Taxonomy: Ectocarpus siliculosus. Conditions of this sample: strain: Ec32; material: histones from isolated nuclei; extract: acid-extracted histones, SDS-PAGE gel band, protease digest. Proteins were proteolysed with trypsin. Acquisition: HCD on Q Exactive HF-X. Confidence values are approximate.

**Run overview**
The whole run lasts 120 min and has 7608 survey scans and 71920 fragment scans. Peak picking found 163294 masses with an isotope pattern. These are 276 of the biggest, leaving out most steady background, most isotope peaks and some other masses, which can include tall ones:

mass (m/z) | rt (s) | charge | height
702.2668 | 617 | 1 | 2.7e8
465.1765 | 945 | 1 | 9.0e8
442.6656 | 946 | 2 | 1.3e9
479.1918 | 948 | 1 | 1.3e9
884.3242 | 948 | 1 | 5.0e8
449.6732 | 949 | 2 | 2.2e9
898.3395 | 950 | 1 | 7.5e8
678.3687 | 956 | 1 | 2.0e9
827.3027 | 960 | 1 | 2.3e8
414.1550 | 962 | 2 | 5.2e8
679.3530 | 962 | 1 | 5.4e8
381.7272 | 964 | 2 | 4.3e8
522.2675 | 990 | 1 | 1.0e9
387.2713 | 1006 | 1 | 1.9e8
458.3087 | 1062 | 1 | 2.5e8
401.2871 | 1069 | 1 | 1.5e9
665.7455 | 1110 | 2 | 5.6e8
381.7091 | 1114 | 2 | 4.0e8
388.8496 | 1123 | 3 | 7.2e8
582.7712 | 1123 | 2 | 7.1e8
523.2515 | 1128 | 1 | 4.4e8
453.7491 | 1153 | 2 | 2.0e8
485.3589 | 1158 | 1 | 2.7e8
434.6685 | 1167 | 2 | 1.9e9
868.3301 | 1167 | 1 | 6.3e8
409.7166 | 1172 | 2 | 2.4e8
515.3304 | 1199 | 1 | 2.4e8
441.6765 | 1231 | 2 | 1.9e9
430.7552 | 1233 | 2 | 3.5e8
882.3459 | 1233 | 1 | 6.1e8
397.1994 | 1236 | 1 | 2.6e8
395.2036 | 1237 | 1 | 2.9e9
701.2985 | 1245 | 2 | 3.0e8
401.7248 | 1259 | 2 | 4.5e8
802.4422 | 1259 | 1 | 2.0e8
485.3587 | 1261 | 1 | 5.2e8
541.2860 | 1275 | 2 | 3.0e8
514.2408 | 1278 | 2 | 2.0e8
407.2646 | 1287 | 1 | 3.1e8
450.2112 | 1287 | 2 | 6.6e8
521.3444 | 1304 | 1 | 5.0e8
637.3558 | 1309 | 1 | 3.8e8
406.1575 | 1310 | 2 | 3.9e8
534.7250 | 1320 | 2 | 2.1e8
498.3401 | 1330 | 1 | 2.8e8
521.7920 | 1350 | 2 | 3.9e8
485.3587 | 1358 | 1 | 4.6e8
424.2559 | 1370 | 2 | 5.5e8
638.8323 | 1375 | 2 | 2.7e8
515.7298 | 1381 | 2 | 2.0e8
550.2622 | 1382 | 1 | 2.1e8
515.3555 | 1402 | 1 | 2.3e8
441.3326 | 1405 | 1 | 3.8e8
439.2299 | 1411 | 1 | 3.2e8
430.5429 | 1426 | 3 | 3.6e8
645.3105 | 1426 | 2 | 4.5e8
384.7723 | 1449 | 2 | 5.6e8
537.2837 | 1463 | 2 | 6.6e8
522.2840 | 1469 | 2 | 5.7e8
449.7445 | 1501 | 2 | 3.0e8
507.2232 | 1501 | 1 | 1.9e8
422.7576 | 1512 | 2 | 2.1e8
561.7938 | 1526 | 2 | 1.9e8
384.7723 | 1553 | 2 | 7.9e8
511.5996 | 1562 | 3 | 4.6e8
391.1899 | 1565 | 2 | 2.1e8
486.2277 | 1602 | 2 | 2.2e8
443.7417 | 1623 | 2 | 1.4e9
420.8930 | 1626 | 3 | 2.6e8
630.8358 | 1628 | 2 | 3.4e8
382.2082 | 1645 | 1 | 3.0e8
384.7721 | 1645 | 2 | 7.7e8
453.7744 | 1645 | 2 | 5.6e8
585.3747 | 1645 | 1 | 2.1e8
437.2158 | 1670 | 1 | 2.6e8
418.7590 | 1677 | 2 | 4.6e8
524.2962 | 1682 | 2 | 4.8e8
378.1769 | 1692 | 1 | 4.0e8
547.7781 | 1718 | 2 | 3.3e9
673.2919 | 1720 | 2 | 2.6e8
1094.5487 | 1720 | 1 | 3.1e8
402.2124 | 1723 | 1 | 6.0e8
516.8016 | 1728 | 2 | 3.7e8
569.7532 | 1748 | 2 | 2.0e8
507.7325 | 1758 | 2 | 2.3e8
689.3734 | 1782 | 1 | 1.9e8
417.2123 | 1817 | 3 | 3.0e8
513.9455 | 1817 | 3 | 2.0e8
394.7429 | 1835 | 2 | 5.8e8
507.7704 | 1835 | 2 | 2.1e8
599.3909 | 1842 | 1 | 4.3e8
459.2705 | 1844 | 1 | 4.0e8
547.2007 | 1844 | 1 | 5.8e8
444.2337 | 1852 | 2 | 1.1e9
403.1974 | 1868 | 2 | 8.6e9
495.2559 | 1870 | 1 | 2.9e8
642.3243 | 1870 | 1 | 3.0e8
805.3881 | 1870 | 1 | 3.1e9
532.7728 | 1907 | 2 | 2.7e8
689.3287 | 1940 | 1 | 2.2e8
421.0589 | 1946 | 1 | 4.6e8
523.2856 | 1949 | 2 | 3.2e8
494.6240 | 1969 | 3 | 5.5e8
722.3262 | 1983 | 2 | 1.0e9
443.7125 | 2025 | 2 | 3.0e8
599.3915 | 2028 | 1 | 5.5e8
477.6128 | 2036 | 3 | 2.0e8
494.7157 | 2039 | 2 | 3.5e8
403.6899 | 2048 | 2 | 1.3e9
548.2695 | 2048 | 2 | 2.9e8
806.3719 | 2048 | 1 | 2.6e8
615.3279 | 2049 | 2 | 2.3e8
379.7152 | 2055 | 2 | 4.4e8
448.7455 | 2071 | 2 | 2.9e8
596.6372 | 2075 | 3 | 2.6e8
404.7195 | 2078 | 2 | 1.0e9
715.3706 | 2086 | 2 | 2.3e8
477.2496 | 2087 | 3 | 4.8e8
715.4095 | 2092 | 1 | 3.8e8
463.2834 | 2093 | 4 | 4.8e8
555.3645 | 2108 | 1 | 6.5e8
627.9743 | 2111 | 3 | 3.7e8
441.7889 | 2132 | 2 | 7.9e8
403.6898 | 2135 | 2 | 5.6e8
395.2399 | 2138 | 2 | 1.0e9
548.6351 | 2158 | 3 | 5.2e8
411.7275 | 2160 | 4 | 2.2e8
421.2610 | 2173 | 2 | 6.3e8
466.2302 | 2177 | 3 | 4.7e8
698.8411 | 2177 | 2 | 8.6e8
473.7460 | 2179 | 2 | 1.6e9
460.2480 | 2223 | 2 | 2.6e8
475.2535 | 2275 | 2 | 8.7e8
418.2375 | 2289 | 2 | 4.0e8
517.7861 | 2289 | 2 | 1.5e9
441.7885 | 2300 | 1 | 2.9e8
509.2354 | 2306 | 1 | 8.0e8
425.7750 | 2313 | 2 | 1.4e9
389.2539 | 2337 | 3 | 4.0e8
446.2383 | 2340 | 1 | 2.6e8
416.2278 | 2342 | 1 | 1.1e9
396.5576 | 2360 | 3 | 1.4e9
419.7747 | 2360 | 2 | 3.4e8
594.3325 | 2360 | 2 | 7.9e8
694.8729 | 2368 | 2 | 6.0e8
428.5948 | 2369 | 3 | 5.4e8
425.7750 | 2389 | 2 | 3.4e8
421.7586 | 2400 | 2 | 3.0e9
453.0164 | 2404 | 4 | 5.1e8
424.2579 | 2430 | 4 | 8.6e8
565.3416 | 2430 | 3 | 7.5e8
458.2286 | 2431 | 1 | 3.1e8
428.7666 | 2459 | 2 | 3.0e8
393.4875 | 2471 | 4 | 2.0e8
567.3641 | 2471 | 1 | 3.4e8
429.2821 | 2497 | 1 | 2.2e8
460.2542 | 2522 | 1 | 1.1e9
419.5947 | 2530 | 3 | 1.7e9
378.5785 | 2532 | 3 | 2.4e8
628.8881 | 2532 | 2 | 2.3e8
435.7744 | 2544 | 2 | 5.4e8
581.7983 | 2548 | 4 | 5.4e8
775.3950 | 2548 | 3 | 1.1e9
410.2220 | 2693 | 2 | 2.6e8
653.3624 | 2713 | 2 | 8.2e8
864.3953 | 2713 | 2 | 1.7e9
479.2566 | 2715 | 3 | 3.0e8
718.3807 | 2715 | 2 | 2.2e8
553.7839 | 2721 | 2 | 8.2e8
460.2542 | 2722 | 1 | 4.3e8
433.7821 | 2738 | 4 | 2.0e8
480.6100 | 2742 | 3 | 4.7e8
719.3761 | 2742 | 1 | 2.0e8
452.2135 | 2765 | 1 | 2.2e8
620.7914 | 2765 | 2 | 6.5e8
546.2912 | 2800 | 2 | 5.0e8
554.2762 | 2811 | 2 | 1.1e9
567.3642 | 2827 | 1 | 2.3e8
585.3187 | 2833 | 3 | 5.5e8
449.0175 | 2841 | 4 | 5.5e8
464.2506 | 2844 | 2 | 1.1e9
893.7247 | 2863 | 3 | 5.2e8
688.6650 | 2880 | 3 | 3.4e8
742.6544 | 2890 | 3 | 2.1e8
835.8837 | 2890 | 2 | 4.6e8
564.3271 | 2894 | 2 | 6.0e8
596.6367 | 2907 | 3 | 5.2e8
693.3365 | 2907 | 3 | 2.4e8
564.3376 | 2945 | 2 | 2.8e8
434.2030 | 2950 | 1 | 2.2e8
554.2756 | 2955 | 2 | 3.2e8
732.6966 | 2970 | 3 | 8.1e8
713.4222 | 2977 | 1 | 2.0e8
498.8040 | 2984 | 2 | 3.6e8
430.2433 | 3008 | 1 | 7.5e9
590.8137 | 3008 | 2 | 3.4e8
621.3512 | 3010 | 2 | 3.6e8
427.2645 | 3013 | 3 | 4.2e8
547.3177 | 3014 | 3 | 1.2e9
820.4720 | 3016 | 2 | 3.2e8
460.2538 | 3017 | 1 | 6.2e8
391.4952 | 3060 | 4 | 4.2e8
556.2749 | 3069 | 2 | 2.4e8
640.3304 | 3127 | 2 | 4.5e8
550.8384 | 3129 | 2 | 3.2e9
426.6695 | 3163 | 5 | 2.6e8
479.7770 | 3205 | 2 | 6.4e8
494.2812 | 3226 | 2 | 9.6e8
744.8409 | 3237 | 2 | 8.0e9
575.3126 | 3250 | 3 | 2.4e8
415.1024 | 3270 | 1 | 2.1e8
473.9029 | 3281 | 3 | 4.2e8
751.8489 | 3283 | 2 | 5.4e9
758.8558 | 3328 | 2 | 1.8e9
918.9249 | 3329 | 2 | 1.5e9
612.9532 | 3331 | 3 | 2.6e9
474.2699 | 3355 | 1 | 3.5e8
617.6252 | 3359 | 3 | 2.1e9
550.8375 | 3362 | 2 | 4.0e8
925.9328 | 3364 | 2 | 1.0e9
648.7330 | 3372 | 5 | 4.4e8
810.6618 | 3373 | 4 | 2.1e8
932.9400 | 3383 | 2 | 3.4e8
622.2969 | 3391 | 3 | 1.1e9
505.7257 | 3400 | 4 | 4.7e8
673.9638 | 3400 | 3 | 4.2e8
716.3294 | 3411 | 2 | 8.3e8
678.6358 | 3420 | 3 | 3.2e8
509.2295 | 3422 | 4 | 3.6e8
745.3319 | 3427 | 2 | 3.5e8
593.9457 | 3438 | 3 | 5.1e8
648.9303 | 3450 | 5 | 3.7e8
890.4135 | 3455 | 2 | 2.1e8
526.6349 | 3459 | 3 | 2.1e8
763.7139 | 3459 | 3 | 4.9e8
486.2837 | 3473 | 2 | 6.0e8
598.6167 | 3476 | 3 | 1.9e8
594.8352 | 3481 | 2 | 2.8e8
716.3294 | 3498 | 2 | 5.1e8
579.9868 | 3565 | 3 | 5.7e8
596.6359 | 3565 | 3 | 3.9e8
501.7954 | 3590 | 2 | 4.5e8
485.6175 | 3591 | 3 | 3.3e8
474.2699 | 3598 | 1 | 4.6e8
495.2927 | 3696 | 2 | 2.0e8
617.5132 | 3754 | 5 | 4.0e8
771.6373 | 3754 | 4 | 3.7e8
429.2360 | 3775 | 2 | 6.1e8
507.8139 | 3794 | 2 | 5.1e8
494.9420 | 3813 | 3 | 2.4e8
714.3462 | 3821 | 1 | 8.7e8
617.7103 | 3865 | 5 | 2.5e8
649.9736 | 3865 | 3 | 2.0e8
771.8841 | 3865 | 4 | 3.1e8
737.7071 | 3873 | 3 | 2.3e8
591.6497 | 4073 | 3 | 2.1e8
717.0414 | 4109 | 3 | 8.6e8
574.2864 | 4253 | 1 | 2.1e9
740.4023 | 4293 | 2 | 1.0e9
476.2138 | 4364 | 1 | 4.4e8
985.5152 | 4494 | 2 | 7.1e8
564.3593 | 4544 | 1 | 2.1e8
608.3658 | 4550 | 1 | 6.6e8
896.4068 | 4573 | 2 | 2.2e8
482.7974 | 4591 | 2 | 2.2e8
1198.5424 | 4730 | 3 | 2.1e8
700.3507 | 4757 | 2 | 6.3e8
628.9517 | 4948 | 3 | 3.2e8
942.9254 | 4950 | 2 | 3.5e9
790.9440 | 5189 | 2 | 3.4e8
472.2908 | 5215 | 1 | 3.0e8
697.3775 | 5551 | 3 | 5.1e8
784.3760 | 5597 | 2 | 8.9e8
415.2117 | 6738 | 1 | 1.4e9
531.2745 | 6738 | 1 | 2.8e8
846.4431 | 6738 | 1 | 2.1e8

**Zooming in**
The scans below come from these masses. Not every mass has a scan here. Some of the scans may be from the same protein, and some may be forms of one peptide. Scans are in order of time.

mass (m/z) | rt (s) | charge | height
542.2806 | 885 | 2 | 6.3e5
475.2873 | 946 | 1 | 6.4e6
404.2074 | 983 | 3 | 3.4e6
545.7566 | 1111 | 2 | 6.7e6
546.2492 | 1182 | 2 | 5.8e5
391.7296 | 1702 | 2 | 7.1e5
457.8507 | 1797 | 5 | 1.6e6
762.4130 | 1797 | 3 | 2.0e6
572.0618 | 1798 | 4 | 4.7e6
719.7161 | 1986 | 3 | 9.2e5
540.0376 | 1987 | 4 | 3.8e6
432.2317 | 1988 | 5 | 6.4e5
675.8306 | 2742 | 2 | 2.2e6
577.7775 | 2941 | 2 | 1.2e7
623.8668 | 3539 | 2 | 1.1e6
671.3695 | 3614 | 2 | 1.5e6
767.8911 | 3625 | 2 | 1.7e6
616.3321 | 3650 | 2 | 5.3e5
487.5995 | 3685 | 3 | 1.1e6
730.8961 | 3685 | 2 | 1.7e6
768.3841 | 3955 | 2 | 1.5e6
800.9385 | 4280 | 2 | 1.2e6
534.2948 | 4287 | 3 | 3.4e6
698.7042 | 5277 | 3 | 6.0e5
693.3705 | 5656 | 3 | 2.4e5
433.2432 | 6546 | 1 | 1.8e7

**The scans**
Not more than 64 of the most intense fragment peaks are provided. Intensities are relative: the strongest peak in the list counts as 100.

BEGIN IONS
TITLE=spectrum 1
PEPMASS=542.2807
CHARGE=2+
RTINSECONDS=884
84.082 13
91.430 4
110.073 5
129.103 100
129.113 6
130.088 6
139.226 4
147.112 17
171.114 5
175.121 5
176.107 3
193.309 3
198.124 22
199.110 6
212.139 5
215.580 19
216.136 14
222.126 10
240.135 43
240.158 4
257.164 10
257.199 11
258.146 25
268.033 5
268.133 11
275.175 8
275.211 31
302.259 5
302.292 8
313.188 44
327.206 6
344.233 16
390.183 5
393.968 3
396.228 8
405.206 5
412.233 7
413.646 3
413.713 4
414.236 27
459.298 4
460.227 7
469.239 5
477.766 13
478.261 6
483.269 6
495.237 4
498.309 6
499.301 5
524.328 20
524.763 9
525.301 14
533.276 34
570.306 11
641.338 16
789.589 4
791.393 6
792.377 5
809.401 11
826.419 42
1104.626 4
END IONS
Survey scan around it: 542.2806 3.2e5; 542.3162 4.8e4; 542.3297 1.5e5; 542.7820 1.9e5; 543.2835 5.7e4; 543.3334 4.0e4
Best hit: EKGQASAHQK (99%)
Assignments: 84.082 (imm K-NH3); 110.073 (imm H); 129.103 (y1-H2O); 130.088 (y1-NH3); 147.112 (y1); 240.135 (b2-H2O); 257.164 (y2-H2O); 258.146 (b2); 275.175 (y2); 405.206 (b8++); 412.233 (y3); 413.713 (y8++); 460.227 (b9-H2O++); 469.239 (y9-NH3++); 477.766 (y9++); 483.269 (y4); 533.276 (p-H2O++); 570.306 (y5); 641.338 (y6); 791.393 (b8-H2O); 792.377 (b8-NH3); 809.401 (b8); 826.419 (y8)

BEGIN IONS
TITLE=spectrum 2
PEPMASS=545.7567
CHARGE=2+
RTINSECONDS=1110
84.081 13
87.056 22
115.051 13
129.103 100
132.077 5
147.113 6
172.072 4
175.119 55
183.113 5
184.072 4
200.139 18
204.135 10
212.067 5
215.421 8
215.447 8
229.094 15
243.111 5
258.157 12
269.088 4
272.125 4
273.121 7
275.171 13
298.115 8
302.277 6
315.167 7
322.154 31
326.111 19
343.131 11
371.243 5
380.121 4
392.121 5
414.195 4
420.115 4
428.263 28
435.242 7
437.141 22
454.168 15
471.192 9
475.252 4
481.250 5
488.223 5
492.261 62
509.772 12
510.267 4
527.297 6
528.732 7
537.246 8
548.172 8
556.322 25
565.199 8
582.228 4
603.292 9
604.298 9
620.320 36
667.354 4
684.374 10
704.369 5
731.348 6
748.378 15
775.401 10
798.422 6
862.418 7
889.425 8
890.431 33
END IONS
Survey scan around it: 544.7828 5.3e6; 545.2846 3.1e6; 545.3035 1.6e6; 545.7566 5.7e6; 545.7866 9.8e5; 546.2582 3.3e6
Best hit: GGNNQQGIM[Oxidation]R (99%)
Assignments: 87.056 (a2); 115.051 (b2); 172.072 (int GN); 175.119 (y1); 212.067 (b3-NH3); 229.094 (b3); 243.111 (int NQ); 258.157 (y2-CH4SO); 322.154 (y2); 326.111 (b4-NH3); 343.131 (b4); 371.243 (y3-CH4SO); 428.263 (y4-CH4SO); 435.242 (y3); 454.168 (b5-NH3); 471.192 (b5); 492.261 (y4); 537.246 (p-NH3++); 556.322 (y5-CH4SO); 582.228 (b6-NH3); 603.292 (y5-NH3); 620.320 (y5); 731.348 (y6-NH3); 748.378 (y6); 798.422 (y7-CH4SO); 862.418 (y7)

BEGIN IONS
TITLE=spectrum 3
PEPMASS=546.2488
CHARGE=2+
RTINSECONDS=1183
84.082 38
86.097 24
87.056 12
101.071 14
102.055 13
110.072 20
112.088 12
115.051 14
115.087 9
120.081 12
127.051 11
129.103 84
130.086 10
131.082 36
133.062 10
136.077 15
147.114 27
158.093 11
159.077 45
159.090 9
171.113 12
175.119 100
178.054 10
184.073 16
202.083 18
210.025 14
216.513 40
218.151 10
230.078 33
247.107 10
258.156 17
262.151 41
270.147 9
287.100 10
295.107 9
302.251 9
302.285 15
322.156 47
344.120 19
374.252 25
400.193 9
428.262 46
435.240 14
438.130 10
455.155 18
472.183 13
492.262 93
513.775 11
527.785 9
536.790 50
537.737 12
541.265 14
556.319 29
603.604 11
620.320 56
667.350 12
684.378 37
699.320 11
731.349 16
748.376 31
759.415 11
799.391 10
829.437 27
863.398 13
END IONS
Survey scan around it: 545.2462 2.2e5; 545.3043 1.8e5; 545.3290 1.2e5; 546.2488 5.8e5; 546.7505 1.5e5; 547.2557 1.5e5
Compared with scan 2, the neutral mass is about 0.98 Da heavier. Recurring here: that scan's b2, y1, y2, y3, y4, y5 and y6. Moved by the same mass: that scan's b3 to 230.078, b4 to 344.120, b5 to 472.183.
Best hit: GGN[Deamidated]NQQGIM[Oxidation]R (75%); else GGNN[Deamidated]QQGIM[Oxidation]R (25%)
Positional isomers that this scan does not fully resolve.
Assignments, assuming the first: 86.097 (imm L/I); 87.056 (a2); 101.071 (imm Q); 112.088 (imm R-NH3); 115.051 (b2); 158.093 (y1-NH3); 175.119 (y1); 202.083 (a3); 230.078 (b3); 258.156 (y2-CH4SO); 287.100 (int GN[Deamidated]N); 322.156 (y2); 344.120 (b4); 428.262 (y4-CH4SO); 435.240 (y3); 455.155 (b5-NH3); 472.183 (b5); 492.262 (y4); 537.737 (p-NH3++); 556.319 (y5-CH4SO); 620.320 (y5); 684.378 (y6-CH4SO); 731.349 (y6-NH3); 748.376 (y6)

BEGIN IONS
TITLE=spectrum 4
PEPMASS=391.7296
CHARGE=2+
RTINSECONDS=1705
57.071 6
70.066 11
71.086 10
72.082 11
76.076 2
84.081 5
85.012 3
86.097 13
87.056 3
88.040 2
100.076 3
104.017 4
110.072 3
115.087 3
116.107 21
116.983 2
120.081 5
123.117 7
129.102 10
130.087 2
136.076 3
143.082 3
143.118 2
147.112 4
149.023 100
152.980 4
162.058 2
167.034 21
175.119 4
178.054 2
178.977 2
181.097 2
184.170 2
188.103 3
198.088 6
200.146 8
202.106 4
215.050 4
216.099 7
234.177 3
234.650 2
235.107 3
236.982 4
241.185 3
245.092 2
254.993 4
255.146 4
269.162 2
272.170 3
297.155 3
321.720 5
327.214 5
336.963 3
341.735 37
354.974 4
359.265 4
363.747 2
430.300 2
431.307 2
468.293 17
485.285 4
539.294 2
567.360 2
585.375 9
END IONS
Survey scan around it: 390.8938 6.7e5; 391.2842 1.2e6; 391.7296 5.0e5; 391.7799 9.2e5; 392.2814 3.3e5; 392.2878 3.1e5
Best hit: NTVPVPR (90%)
Assignments: 70.066 (imm P); 72.082 (imm V); 87.056 (a1); 175.119 (y1); 188.103 (a2); 198.088 (b2-H2O); 216.099 (b2); 234.650 (y4++); 255.146 (y2-NH3); 272.170 (y2); 297.155 (b3-H2O); 468.293 (y4); 567.360 (y5)

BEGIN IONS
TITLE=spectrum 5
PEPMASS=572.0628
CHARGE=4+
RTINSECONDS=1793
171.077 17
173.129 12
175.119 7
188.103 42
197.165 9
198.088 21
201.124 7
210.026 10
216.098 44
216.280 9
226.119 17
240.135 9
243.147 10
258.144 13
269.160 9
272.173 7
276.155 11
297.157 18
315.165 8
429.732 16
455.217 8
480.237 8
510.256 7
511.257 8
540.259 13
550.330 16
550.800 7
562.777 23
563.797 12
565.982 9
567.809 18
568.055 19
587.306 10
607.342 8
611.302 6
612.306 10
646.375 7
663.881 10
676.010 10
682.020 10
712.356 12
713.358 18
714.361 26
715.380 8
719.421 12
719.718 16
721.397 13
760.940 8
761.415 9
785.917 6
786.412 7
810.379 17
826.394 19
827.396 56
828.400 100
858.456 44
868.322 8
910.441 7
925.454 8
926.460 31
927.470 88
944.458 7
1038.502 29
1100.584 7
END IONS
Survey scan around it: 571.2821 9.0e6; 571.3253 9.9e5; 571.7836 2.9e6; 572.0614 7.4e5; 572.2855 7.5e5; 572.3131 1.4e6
Best hit: KIESEKEDLINKPDEIKEK (99%)
Assignments: 258.144 (y2-H2O); 276.155 (y2); 429.732 (y7++); 480.237 (b8++); 550.800 (y9++); 567.809 (p-NH3++++); 568.055 (p-NH3++++ isotope); 587.306 (b5); 607.342 (y10++); 646.375 (y5); 663.881 (y11++); 682.020 (y17+++); 719.718 (y18+++); 721.397 (y12++); 785.917 (y13++); 786.412 (y13++ isotope); 858.456 (y7); 1100.584 (y9)

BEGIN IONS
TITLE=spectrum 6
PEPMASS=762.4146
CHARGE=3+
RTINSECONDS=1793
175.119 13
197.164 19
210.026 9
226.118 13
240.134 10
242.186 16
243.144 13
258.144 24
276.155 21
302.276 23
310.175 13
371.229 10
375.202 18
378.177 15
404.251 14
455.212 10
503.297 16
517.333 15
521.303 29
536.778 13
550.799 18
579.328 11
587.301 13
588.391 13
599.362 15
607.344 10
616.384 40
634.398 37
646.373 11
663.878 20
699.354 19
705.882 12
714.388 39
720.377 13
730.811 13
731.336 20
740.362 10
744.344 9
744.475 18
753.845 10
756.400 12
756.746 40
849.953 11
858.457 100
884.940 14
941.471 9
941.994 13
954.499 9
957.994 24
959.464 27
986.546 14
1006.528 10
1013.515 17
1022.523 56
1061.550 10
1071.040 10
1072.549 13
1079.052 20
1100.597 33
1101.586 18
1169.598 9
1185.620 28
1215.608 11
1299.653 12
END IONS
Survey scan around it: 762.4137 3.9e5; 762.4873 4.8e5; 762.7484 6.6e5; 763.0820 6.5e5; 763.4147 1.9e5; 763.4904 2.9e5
The same neutral mass as scan 5, in a different charge state and at about the same time. Recurring here: scan 5's b5, y2, y5, y7, y9, y9++, y10++ and y11++.
Best hit: KIESEKEDLINKPDEIKEK (99%)
Assignments: 242.186 (b2); 243.144 (int NK); 258.144 (y2-H2O); 276.155 (y2); 371.229 (b3); 404.251 (y3); 455.212 (int PDEI); 517.333 (y4); 536.778 (b9++); 550.799 (y9++); 587.301 (b5); 607.344 (y10++); 646.373 (y5); 663.878 (y11++); 705.882 (b12-NH3++); 714.388 (b12++); 756.400 (p-H2O+++); 756.746 (p-NH3+++); 849.953 (y14++); 858.457 (y7); 884.940 (b15++); 941.471 (b8-H2O); 957.994 (y16++); 959.464 (b8); 986.546 (y8); 1013.515 (y17-H2O++); 1022.523 (y17++); 1061.550 (b18-NH3++); 1072.549 (b9); 1079.052 (y18++); 1100.597 (y9); 1185.620 (b10)

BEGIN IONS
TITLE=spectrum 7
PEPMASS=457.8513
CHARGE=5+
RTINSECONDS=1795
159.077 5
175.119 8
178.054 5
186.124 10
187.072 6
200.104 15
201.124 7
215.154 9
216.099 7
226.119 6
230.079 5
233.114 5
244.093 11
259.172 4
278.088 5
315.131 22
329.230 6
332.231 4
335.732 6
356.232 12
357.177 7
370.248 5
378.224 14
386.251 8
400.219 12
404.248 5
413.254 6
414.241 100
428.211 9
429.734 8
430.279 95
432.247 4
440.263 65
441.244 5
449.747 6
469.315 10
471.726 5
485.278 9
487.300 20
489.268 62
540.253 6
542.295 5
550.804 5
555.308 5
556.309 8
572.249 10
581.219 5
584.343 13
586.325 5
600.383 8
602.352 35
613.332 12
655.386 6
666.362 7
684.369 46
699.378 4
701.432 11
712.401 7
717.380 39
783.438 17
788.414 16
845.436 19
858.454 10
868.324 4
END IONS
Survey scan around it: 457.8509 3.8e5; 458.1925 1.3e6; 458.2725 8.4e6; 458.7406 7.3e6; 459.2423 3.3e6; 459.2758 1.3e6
Same neutral mass as scan 6, in a different charge state and at about the same time. Shared peaks include that scan's y3, y7 and y9++.
Best hit: KIESEKEDLINKPDEIKEK (60%)
Assignments: 259.172 (y4++); 404.248 (y3); 429.734 (y7++); 471.726 (b8-NH3++); 542.295 (y9-NH3++); 550.804 (y9++); 712.401 (y12-H2O++); 858.454 (y7)

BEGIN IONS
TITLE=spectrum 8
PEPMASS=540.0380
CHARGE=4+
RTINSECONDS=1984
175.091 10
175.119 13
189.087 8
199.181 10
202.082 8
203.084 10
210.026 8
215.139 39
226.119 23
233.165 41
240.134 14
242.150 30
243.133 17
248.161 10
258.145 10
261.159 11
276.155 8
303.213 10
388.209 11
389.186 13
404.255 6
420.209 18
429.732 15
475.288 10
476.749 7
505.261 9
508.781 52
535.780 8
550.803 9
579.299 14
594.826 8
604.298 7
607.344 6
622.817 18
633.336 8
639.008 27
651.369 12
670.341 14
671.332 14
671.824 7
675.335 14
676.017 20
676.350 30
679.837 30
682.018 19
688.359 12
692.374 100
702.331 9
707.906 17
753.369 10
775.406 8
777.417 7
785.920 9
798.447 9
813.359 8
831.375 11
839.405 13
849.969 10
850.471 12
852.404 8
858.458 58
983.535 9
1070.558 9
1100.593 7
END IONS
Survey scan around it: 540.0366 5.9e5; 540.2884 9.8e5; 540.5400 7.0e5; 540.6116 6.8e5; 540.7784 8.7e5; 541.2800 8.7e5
Relative to scan 6, the neutral mass is about 128.10 Da lighter. Shared peaks include that scan's y2, y3, y7, y9, y9++, y10++ and y14++. Shifted by that mass: that scan's b3 to 243.133 (b2 here), b8 to 831.375 (b7 here).
Best hit: IESEKEDLINKPDEIKEK (99%)
Assignments: 215.139 (a2); 243.133 (b2); 258.145 (y2-H2O); 276.155 (y2); 404.255 (y3); 429.732 (y7++); 535.780 (p-NH3++++); 550.803 (y9++); 607.344 (y10++); 639.008 (y16+++); 682.018 (y17+++); 777.417 (y13-NH3++); 785.920 (y13++); 813.359 (b7-H2O); 831.375 (b7); 849.969 (y14++); 850.471 (y14++ isotope); 858.458 (y7); 1100.593 (y9)

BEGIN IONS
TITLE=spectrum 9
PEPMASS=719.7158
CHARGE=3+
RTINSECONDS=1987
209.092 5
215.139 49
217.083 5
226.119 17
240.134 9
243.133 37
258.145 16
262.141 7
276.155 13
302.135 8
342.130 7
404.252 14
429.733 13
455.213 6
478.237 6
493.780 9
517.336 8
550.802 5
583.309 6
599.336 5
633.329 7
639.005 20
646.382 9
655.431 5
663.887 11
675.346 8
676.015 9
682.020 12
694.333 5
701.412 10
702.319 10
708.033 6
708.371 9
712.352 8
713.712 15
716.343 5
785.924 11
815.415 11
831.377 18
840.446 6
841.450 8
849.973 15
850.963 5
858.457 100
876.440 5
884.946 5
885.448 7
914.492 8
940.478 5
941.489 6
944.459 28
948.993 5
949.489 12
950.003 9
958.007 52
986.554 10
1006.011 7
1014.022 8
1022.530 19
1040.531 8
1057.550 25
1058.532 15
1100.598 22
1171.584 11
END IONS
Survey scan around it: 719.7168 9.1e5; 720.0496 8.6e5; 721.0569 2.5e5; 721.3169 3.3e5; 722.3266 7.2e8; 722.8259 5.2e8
Same neutral mass as scan 8, in a different charge state and at about the same time. Recurring here: scan 8's y7, y7++, y9, y9++, y13++, y14++, y16+++ and y17+++.
Best hit: IESEKEDLINKPDEIKEK (99%)
Assignments: 215.139 (a2); 217.083 (int ES); 243.133 (b2); 258.145 (y2-H2O); 276.155 (y2); 342.130 (int PDE); 404.252 (y3); 429.733 (y7++); 455.213 (int PDEI); 493.780 (y8++); 517.336 (y4); 550.802 (y9++); 583.309 (int PDEIK); 639.005 (y16+++); 646.382 (y5); 663.887 (y11++); 682.020 (y17+++); 712.352 (int PDEIKE); 713.712 (p-H2O+++); 716.343 (b6); 785.924 (y13++); 831.377 (b7); 840.446 (y7-H2O); 841.450 (y14-NH3++); 849.973 (y14++); 858.457 (y7); 914.492 (y15++); 941.489 (b16++); 944.459 (b8); 948.993 (y16-H2O++); 949.489 (y16-NH3++); 958.007 (y16++); 986.554 (y8); 1006.011 (b17++); 1014.022 (y17-NH3++); 1022.530 (y17++); 1057.550 (b9); 1100.598 (y9); 1171.584 (b10)

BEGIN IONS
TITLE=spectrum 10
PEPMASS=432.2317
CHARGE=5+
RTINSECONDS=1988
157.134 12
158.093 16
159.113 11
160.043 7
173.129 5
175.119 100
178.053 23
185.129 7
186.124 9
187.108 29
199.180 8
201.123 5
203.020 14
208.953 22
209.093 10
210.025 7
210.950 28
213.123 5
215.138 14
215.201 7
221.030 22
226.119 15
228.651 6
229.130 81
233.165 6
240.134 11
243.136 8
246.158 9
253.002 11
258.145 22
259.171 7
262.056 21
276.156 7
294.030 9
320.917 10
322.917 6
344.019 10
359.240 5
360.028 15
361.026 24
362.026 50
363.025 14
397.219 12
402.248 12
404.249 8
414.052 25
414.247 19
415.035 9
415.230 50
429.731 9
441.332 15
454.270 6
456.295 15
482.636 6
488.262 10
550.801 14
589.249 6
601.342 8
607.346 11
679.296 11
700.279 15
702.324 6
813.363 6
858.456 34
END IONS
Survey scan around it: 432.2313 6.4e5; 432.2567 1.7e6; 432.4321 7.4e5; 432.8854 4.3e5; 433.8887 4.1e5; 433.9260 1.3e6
The same neutral mass as scan 8, in a different charge state and at about the same time. The peaks in common include that scan's b2, y2, y3, y7, y7++, y9++ and y10++.
Best hit: IESEKEDLINKPDEIKEK (90%)
Assignments: 215.138 (a2); 243.136 (b2); 258.145 (y2-H2O); 259.171 (y4++); 276.156 (y2); 404.249 (y3); 429.731 (y7++); 550.801 (y9++); 607.346 (y10++); 813.363 (b7-H2O); 858.456 (y7)

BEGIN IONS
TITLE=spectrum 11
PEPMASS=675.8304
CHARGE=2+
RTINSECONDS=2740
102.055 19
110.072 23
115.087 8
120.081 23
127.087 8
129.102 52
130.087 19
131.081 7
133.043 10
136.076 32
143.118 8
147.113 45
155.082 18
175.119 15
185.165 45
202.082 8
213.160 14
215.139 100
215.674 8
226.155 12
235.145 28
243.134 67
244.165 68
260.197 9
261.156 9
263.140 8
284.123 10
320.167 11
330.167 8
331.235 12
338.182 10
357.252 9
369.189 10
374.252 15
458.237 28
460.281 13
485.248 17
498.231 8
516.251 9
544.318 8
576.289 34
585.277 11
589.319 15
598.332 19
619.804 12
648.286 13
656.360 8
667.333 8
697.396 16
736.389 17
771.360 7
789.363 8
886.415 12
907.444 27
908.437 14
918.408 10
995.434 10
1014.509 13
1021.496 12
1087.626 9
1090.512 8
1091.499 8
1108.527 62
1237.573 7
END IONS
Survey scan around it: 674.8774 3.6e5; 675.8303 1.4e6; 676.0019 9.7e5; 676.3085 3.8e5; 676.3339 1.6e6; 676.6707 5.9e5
Best hit: LESNGNFEEAIK (99%)
Assignments: 102.055 (imm E); 120.081 (imm F); 129.102 (y1-H2O); 130.087 (y1-NH3); 147.113 (y1); 215.139 (a2); 243.134 (b2); 260.197 (y2); 330.167 (b3); 331.235 (y3); 460.281 (y4); 589.319 (y5); 736.389 (y6); 907.444 (y8); 1021.496 (y9); 1090.512 (y10-H2O); 1091.499 (y10-NH3); 1108.527 (y10); 1237.573 (y11)

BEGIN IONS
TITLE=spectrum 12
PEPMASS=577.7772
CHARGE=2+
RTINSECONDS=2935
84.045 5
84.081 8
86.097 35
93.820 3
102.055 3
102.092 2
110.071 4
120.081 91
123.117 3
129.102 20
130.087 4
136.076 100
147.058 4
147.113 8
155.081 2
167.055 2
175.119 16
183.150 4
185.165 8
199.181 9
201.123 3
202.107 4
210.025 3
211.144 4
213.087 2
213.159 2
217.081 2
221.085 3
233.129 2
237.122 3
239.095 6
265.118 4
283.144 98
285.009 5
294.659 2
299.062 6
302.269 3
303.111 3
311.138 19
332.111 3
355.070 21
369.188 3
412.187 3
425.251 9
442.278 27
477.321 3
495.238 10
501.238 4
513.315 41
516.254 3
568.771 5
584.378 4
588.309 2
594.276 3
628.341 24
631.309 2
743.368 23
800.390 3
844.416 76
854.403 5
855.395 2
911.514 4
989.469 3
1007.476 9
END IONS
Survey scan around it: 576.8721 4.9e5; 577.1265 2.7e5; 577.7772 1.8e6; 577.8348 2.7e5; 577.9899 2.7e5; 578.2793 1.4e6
Best hit: FYTDDAPGLR (99%)
Assignments: 86.097 (imm L/I); 120.081 (imm F); 136.076 (imm Y); 155.081 (int PG); 175.119 (y1); 217.081 (int TD); 237.122 (int YT-CO); 265.118 (int YT); 283.144 (a2); 311.138 (b2); 332.111 (int TDD); 412.187 (b3); 425.251 (y4-NH3); 442.278 (y4); 495.238 (y9-H2O++); 513.315 (y5); 568.771 (p-H2O++); 628.341 (y6); 743.368 (y7); 844.416 (y8); 989.469 (y9-H2O); 1007.476 (y9)

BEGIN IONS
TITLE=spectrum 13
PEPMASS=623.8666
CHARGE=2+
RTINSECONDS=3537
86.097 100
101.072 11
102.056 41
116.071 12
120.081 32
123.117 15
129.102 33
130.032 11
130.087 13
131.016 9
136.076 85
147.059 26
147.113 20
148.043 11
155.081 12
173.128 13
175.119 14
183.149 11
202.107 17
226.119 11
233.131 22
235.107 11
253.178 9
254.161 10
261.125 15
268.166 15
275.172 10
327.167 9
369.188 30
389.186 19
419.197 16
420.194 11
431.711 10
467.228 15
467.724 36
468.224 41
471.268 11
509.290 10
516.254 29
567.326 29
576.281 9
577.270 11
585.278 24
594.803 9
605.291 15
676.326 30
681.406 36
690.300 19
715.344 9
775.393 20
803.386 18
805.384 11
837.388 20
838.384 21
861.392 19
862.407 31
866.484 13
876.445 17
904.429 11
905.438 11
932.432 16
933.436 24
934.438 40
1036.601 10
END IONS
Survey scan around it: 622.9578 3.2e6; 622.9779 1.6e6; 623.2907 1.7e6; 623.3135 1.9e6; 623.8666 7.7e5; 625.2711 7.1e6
Best hit: IPGLNAPIPAGAR (99%)
Assignments: 86.097 (imm L/I); 175.119 (y1); 183.149 (a2); 268.166 (b3); 471.268 (y5); 567.326 (y12++); 681.406 (y7); 866.484 (y9); 1036.601 (y11)
Probably mixed in: M[Oxidation]IQPQTYLTVADNTGAK (3+, m/z 622.98): 147.113 (y1); 261.125 (b2); 275.172 (y3); 389.186 (b3); 605.291 (y6); 676.326 (y7); 715.344 (b6); 775.393 (y8); 876.445 (y9)

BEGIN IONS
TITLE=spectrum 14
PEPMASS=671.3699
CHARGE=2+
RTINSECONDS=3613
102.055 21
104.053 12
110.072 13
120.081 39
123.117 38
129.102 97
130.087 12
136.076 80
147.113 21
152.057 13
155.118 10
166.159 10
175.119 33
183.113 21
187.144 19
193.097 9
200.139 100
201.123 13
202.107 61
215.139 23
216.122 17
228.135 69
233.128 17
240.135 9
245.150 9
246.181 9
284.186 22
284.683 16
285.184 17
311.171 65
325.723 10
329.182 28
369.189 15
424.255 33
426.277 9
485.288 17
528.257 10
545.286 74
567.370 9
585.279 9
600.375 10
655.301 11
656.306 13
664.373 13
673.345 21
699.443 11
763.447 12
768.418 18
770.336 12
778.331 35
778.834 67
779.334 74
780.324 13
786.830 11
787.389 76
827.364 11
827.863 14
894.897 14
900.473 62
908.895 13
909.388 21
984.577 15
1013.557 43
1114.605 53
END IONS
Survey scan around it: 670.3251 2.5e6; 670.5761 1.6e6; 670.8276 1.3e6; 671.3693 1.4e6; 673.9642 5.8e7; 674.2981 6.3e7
Best hit: NLTLLNQPC[Carbamidomethyl]IR (99%)
Assignments: 175.119 (y1); 200.139 (a2); 228.135 (b2); 311.171 (b3-H2O); 329.182 (b3); 424.255 (b4-H2O); 528.257 (y4-NH3); 545.286 (y4); 673.345 (y5); 787.389 (y6); 900.473 (y7); 1013.557 (y8); 1114.605 (y9)

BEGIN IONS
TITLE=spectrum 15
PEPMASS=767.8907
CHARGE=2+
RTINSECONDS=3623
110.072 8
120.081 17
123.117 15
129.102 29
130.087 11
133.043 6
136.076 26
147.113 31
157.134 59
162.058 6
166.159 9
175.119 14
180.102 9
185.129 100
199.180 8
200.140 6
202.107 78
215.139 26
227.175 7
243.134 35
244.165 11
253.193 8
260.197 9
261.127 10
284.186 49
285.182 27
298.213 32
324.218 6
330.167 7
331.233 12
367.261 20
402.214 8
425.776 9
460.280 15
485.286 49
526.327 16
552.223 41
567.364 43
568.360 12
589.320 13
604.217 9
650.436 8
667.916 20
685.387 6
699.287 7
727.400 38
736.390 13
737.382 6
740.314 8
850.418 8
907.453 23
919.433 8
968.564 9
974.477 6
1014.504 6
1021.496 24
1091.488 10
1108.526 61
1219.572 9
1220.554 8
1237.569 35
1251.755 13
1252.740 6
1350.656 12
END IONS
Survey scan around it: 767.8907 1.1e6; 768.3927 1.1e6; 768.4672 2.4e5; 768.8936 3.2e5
Compared with scan 11, the neutral mass is about 184.12 Da heavier. The peaks in common include scan 11's y3, y4, y5, y6, y8, y9, y10 and y11.
Best hit: ALLESNGNFEEAIK (99%)
Assignments: 120.081 (imm F); 129.102 (y1-H2O); 130.087 (y1-NH3); 147.113 (y1); 157.134 (a2); 185.129 (b2); 199.180 (int LL-CO); 215.139 (int LE-CO); 227.175 (int LL); 243.134 (int LE); 260.197 (y2); 298.213 (b3); 330.167 (int LES); 331.233 (y3); 460.280 (y4); 589.320 (y5); 736.390 (y6); 907.453 (y8); 1021.496 (y9); 1108.526 (y10); 1220.554 (y11-NH3); 1237.569 (y11); 1350.656 (y12)

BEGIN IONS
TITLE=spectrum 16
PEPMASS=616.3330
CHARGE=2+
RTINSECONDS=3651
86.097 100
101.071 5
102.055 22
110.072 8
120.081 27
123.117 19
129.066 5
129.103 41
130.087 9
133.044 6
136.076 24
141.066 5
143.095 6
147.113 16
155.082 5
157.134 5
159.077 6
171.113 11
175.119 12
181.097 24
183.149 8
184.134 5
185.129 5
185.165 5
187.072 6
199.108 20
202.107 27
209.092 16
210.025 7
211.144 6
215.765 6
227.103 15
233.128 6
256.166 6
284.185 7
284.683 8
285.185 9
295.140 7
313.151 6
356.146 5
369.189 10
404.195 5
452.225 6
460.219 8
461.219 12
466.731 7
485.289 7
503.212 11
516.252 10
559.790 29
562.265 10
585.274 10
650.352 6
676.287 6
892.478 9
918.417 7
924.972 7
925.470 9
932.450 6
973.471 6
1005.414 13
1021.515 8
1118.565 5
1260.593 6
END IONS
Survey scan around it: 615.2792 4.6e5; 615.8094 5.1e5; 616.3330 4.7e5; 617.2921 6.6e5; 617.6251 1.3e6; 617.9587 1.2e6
Best hit: IPEEIFLNEK (80%)
Assignments: 86.097 (imm L/I); 102.055 (imm E); 120.081 (imm F); 129.103 (y1-H2O); 130.087 (y1-NH3); 147.113 (y1); 183.149 (a2); 211.144 (b2); 356.146 (int PEE); 559.790 (y9++); 650.352 (y5); 892.478 (y7); 1021.515 (y8); 1118.565 (y9)

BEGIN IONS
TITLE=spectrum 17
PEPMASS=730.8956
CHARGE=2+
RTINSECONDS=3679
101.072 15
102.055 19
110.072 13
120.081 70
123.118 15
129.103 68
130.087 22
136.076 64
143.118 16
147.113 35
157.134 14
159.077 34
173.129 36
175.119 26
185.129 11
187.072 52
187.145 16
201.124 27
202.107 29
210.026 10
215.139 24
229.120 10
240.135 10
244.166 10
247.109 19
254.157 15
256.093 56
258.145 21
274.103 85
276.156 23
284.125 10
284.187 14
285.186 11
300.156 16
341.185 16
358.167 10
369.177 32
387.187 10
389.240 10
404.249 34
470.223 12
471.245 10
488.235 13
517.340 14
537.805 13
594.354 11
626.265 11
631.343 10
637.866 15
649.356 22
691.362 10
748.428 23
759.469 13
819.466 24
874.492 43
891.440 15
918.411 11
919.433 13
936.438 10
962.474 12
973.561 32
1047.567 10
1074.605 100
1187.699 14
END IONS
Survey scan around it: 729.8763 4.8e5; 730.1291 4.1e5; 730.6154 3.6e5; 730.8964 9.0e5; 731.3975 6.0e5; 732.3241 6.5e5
Best hit: DASITVDELIKEK (99%)
Assignments: 102.055 (imm E); 129.103 (y1-H2O); 130.087 (y1-NH3); 147.113 (y1); 159.077 (a2); 173.129 (int SI-CO); 187.072 (b2); 187.145 (int IT-CO); 201.124 (int SI); 215.139 (int IT); 256.093 (b3-H2O); 258.145 (y2-H2O); 274.103 (b3); 276.156 (y2); 369.177 (b4-H2O); 387.187 (b4); 404.249 (y3); 470.223 (b5-H2O); 471.245 (int DELI); 488.235 (b5); 517.340 (y4); 537.805 (y9++); 594.354 (y10++); 637.866 (y11++); 759.469 (y6); 874.492 (y7); 973.561 (y8); 1074.605 (y9); 1187.699 (y10)

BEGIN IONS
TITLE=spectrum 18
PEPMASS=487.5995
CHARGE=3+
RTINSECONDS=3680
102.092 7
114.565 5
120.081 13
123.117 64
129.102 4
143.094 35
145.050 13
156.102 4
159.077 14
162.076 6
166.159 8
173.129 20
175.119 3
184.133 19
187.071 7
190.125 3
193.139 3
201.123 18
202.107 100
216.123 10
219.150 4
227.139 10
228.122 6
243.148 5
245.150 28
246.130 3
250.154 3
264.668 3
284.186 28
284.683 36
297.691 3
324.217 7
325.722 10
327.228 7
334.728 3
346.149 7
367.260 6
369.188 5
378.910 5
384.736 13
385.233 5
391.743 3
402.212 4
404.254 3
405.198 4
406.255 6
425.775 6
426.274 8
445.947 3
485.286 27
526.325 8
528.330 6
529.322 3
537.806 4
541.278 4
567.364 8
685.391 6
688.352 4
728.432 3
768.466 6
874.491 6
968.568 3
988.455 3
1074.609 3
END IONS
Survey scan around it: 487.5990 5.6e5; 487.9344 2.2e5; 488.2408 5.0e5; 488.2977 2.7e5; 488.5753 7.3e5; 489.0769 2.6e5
Same neutral mass as scan 17, at another charge and at about the same time. The peaks in common include scan 17's b2, y3, y7, y9 and y9++.
Best hit: DASITVDELIKEK (90%)
Assignments: 129.102 (y1-H2O); 159.077 (a2); 187.071 (b2); 404.254 (y3); 537.806 (y9++); 874.491 (y7); 1074.609 (y9)

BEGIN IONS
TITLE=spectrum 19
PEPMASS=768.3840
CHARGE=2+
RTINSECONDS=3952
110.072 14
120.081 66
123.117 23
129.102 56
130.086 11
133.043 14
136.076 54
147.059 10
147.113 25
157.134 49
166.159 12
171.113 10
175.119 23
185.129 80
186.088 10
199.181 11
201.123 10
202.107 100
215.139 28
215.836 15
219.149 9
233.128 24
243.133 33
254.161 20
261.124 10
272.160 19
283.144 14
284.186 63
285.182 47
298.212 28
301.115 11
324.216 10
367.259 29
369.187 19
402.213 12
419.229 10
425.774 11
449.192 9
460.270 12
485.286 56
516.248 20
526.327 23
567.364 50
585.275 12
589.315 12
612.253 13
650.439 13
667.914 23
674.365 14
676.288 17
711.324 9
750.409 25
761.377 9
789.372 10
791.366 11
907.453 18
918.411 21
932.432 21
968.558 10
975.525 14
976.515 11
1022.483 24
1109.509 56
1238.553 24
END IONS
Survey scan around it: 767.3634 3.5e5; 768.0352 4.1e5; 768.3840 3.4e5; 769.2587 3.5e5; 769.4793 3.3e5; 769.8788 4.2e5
Compared with scan 15, this peptide measures about 0.99 Da heavier. The peaks in common include that scan's b2, b3, y1, y5 and y8. Moved by the same mass: scan 15's y9 to 1022.483, y10 to 1109.509, y11 to 1238.553.
Best hit: ALLESN[Deamidated]GNFEEAIK (99%)
Assignments: 120.081 (imm F); 129.102 (y1-H2O); 130.086 (y1-NH3); 147.113 (y1); 157.134 (a2); 185.129 (b2); 298.212 (b3); 589.315 (y5); 907.453 (y8); 1022.483 (y9); 1109.509 (y10); 1238.553 (y11)

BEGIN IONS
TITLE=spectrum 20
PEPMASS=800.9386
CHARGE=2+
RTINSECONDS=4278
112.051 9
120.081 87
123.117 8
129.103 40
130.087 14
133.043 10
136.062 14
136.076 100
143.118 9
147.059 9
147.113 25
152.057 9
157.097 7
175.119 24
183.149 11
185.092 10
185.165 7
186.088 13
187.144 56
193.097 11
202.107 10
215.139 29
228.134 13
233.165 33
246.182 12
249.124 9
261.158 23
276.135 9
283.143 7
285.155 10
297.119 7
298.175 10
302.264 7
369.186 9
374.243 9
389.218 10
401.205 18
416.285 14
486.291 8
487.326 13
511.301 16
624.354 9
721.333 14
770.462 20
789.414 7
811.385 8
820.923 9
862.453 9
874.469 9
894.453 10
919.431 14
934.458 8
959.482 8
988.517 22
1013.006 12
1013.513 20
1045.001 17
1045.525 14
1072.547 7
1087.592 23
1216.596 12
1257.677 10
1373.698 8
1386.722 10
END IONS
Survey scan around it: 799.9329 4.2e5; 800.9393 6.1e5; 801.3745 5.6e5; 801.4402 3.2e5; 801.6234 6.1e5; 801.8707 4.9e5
Best hit: TIEGIVNSYIHIGGK (99%)
Assignments: 129.103 (y1-H2O); 130.087 (y1-NH3); 136.076 (imm Y); 147.113 (y1); 187.144 (a2); 215.139 (b2); 228.134 (int IGG); 261.158 (y3); 374.243 (y4); 401.205 (b4); 511.301 (y5); 874.469 (y8); 959.482 (b9-H2O); 988.517 (y9); 1072.547 (b10-H2O); 1087.592 (y10); 1257.677 (y12); 1386.722 (y13)

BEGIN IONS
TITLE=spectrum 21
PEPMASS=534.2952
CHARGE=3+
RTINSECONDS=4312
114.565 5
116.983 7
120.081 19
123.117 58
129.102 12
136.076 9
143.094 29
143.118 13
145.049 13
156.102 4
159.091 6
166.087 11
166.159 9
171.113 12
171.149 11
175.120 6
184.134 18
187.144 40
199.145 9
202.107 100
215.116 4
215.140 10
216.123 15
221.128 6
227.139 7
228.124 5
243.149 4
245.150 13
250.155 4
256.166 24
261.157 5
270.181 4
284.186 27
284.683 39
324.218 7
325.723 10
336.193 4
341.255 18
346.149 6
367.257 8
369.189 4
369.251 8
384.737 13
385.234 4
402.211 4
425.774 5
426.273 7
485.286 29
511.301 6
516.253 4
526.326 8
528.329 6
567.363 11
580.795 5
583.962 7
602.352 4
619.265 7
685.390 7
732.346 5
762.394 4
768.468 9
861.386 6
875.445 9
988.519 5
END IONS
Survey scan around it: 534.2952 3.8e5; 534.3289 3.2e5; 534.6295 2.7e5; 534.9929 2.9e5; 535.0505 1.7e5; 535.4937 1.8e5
Same neutral mass as scan 20, at another charge. The peaks in common include scan 20's b2, y3, y5 and y9.
Best hit: TIEGIVNSYIHIGGK (90%)
Assignments: 129.102 (y1-H2O); 136.076 (imm Y); 187.144 (a2); 215.140 (b2); 261.157 (y3); 511.301 (y5); 988.519 (y9)

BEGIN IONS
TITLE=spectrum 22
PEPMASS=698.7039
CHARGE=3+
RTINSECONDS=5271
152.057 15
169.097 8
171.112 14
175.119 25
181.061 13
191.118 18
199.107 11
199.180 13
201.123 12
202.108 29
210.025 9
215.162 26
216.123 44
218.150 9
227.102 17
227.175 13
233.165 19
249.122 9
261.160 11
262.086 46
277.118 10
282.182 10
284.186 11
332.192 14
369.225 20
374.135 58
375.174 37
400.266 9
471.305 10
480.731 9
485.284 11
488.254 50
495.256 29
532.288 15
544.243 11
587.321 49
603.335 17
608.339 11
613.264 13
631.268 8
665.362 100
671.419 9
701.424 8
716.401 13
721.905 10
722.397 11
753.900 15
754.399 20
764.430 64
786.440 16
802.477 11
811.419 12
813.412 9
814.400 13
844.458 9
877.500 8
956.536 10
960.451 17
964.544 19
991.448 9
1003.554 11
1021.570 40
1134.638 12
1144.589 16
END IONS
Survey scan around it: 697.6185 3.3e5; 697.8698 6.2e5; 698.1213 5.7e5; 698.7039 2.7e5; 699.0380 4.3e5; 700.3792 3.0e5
Best hit: TPFELPEFIAM[Oxidation]TGIDKIR (90%)
Assignments: 171.112 (a2); 175.119 (y1); 199.107 (b2); 701.424 (y6); 721.905 (y13-CH4SO++); 753.900 (y13++); 754.399 (y13++ isotope); 802.477 (y7); 814.400 (b7)

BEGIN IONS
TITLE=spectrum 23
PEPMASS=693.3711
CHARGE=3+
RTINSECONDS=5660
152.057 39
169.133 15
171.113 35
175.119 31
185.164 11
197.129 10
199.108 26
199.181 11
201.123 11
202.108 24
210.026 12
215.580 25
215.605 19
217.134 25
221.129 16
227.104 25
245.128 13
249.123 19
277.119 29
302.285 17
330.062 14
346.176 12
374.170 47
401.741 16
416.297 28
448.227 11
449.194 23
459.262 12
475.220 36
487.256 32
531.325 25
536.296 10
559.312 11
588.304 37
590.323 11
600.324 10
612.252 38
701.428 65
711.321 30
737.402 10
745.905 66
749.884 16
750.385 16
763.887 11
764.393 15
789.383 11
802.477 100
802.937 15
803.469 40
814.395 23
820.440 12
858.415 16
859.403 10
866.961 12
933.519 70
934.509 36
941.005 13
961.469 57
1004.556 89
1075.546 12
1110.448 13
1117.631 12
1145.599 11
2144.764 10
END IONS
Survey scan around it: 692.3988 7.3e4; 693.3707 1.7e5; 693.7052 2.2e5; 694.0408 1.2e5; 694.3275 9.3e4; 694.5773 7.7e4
Relative to scan 22, this peptide measures about 16.00 Da lighter. The peaks in common include that scan's b2, b7, y1, y6 and y7. Moved by the same mass, divided by the ion's charge: that scan's y13++ to 745.905.
Best hit: TPFELPEFIAMTGIDKIR (98%)
Assignments: 171.113 (a2); 175.119 (y1); 199.108 (b2); 217.134 (int PF-CO); 227.104 (int PE); 245.128 (int PF); 249.123 (int FE-CO); 277.119 (int FE); 346.176 (b3); 374.170 (int PFE); 401.741 (y7++); 416.297 (y3); 475.220 (b4); 487.256 (int PFEL); 531.325 (y4); 588.304 (b5); 701.428 (y6); 737.402 (y13-NH3++); 745.905 (y13++); 802.477 (y7); 814.395 (b7); 866.961 (y15++); 933.519 (y8); 961.469 (b8); 1004.556 (y9); 1117.631 (y10); 1145.599 (b10)

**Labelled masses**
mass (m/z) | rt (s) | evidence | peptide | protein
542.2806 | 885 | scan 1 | EKGQASAHQK | tsf
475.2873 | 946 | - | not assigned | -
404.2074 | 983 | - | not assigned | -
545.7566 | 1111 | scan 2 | GGNNQQGIM[Oxidation]R | Protein transport protein Sec61 subunit beta (D8LRD4)
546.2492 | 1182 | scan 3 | GGN[Deamidated]NQQGIM[Oxidation]R (site uncertain) | Protein transport protein Sec61 subunit beta (D8LRD4)
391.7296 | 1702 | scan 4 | NTVPVPR | Proline-rich spliceosome-associated (PSP) family protein (D7FNF6)
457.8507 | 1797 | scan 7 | KIESEKEDLINKPDEIKEK (uncertain) | tsf, if the peptide is right
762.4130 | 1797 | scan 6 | KIESEKEDLINKPDEIKEK | tsf
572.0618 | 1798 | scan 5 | KIESEKEDLINKPDEIKEK | tsf
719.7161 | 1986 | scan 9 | IESEKEDLINKPDEIKEK | tsf
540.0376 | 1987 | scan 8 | IESEKEDLINKPDEIKEK | tsf
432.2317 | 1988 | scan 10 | IESEKEDLINKPDEIKEK | tsf
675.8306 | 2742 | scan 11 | LESNGNFEEAIK | tsf
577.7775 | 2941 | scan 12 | FYTDDAPGLR | Protein transport protein Sec61 subunit beta (D8LRD4)
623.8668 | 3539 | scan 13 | IPGLNAPIPAGAR | Proline-rich spliceosome-associated (PSP) family protein (D7FNF6)
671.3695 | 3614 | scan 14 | NLTLLNQPC[Carbamidomethyl]IR | tsf
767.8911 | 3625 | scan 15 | ALLESNGNFEEAIK | tsf
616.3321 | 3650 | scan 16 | IPEEIFLNEK (uncertain) | tsf, if the peptide is right
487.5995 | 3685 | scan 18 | DASITVDELIKEK | tsf
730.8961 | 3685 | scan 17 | DASITVDELIKEK | tsf
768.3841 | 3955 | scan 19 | ALLESN[Deamidated]GNFEEAIK | tsf
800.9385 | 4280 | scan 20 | TIEGIVNSYIHIGGK | tsf
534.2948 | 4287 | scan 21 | TIEGIVNSYIHIGGK | tsf
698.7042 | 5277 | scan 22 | TPFELPEFIAM[Oxidation]TGIDKIR | Proline-rich spliceosome-associated (PSP) family protein (D7FNF6)
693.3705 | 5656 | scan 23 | TPFELPEFIAMTGIDKIR | Proline-rich spliceosome-associated (PSP) family protein (D7FNF6)
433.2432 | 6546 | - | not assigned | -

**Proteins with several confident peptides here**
- Scans 1, 5, 6, 8, 9, 10, 11, 14, 15, 17, 18, 19, 20 and 21: 8 peptides of Multifunctional fusion protein (tsf, D1J791). These scans cover residues 26-39, 43-52, 57-71, 126-144 and 156-179 of its 199 residues. Scans 7 and 16 may belong here too.
- Scans 2, 3 and 12: 2 peptides of Protein transport protein Sec61 subunit beta (Esi_0064_0104, D8LRD4). These scans cover residues 21-40 of its 68 residues.
- Scans 4, 13, 22 and 23: 3 peptides of Proline-rich spliceosome-associated (PSP) family protein (Esi_0018_0017, D7FNF6). These scans cover residues 261-267, 285-302 and 410-422 of its 669 residues.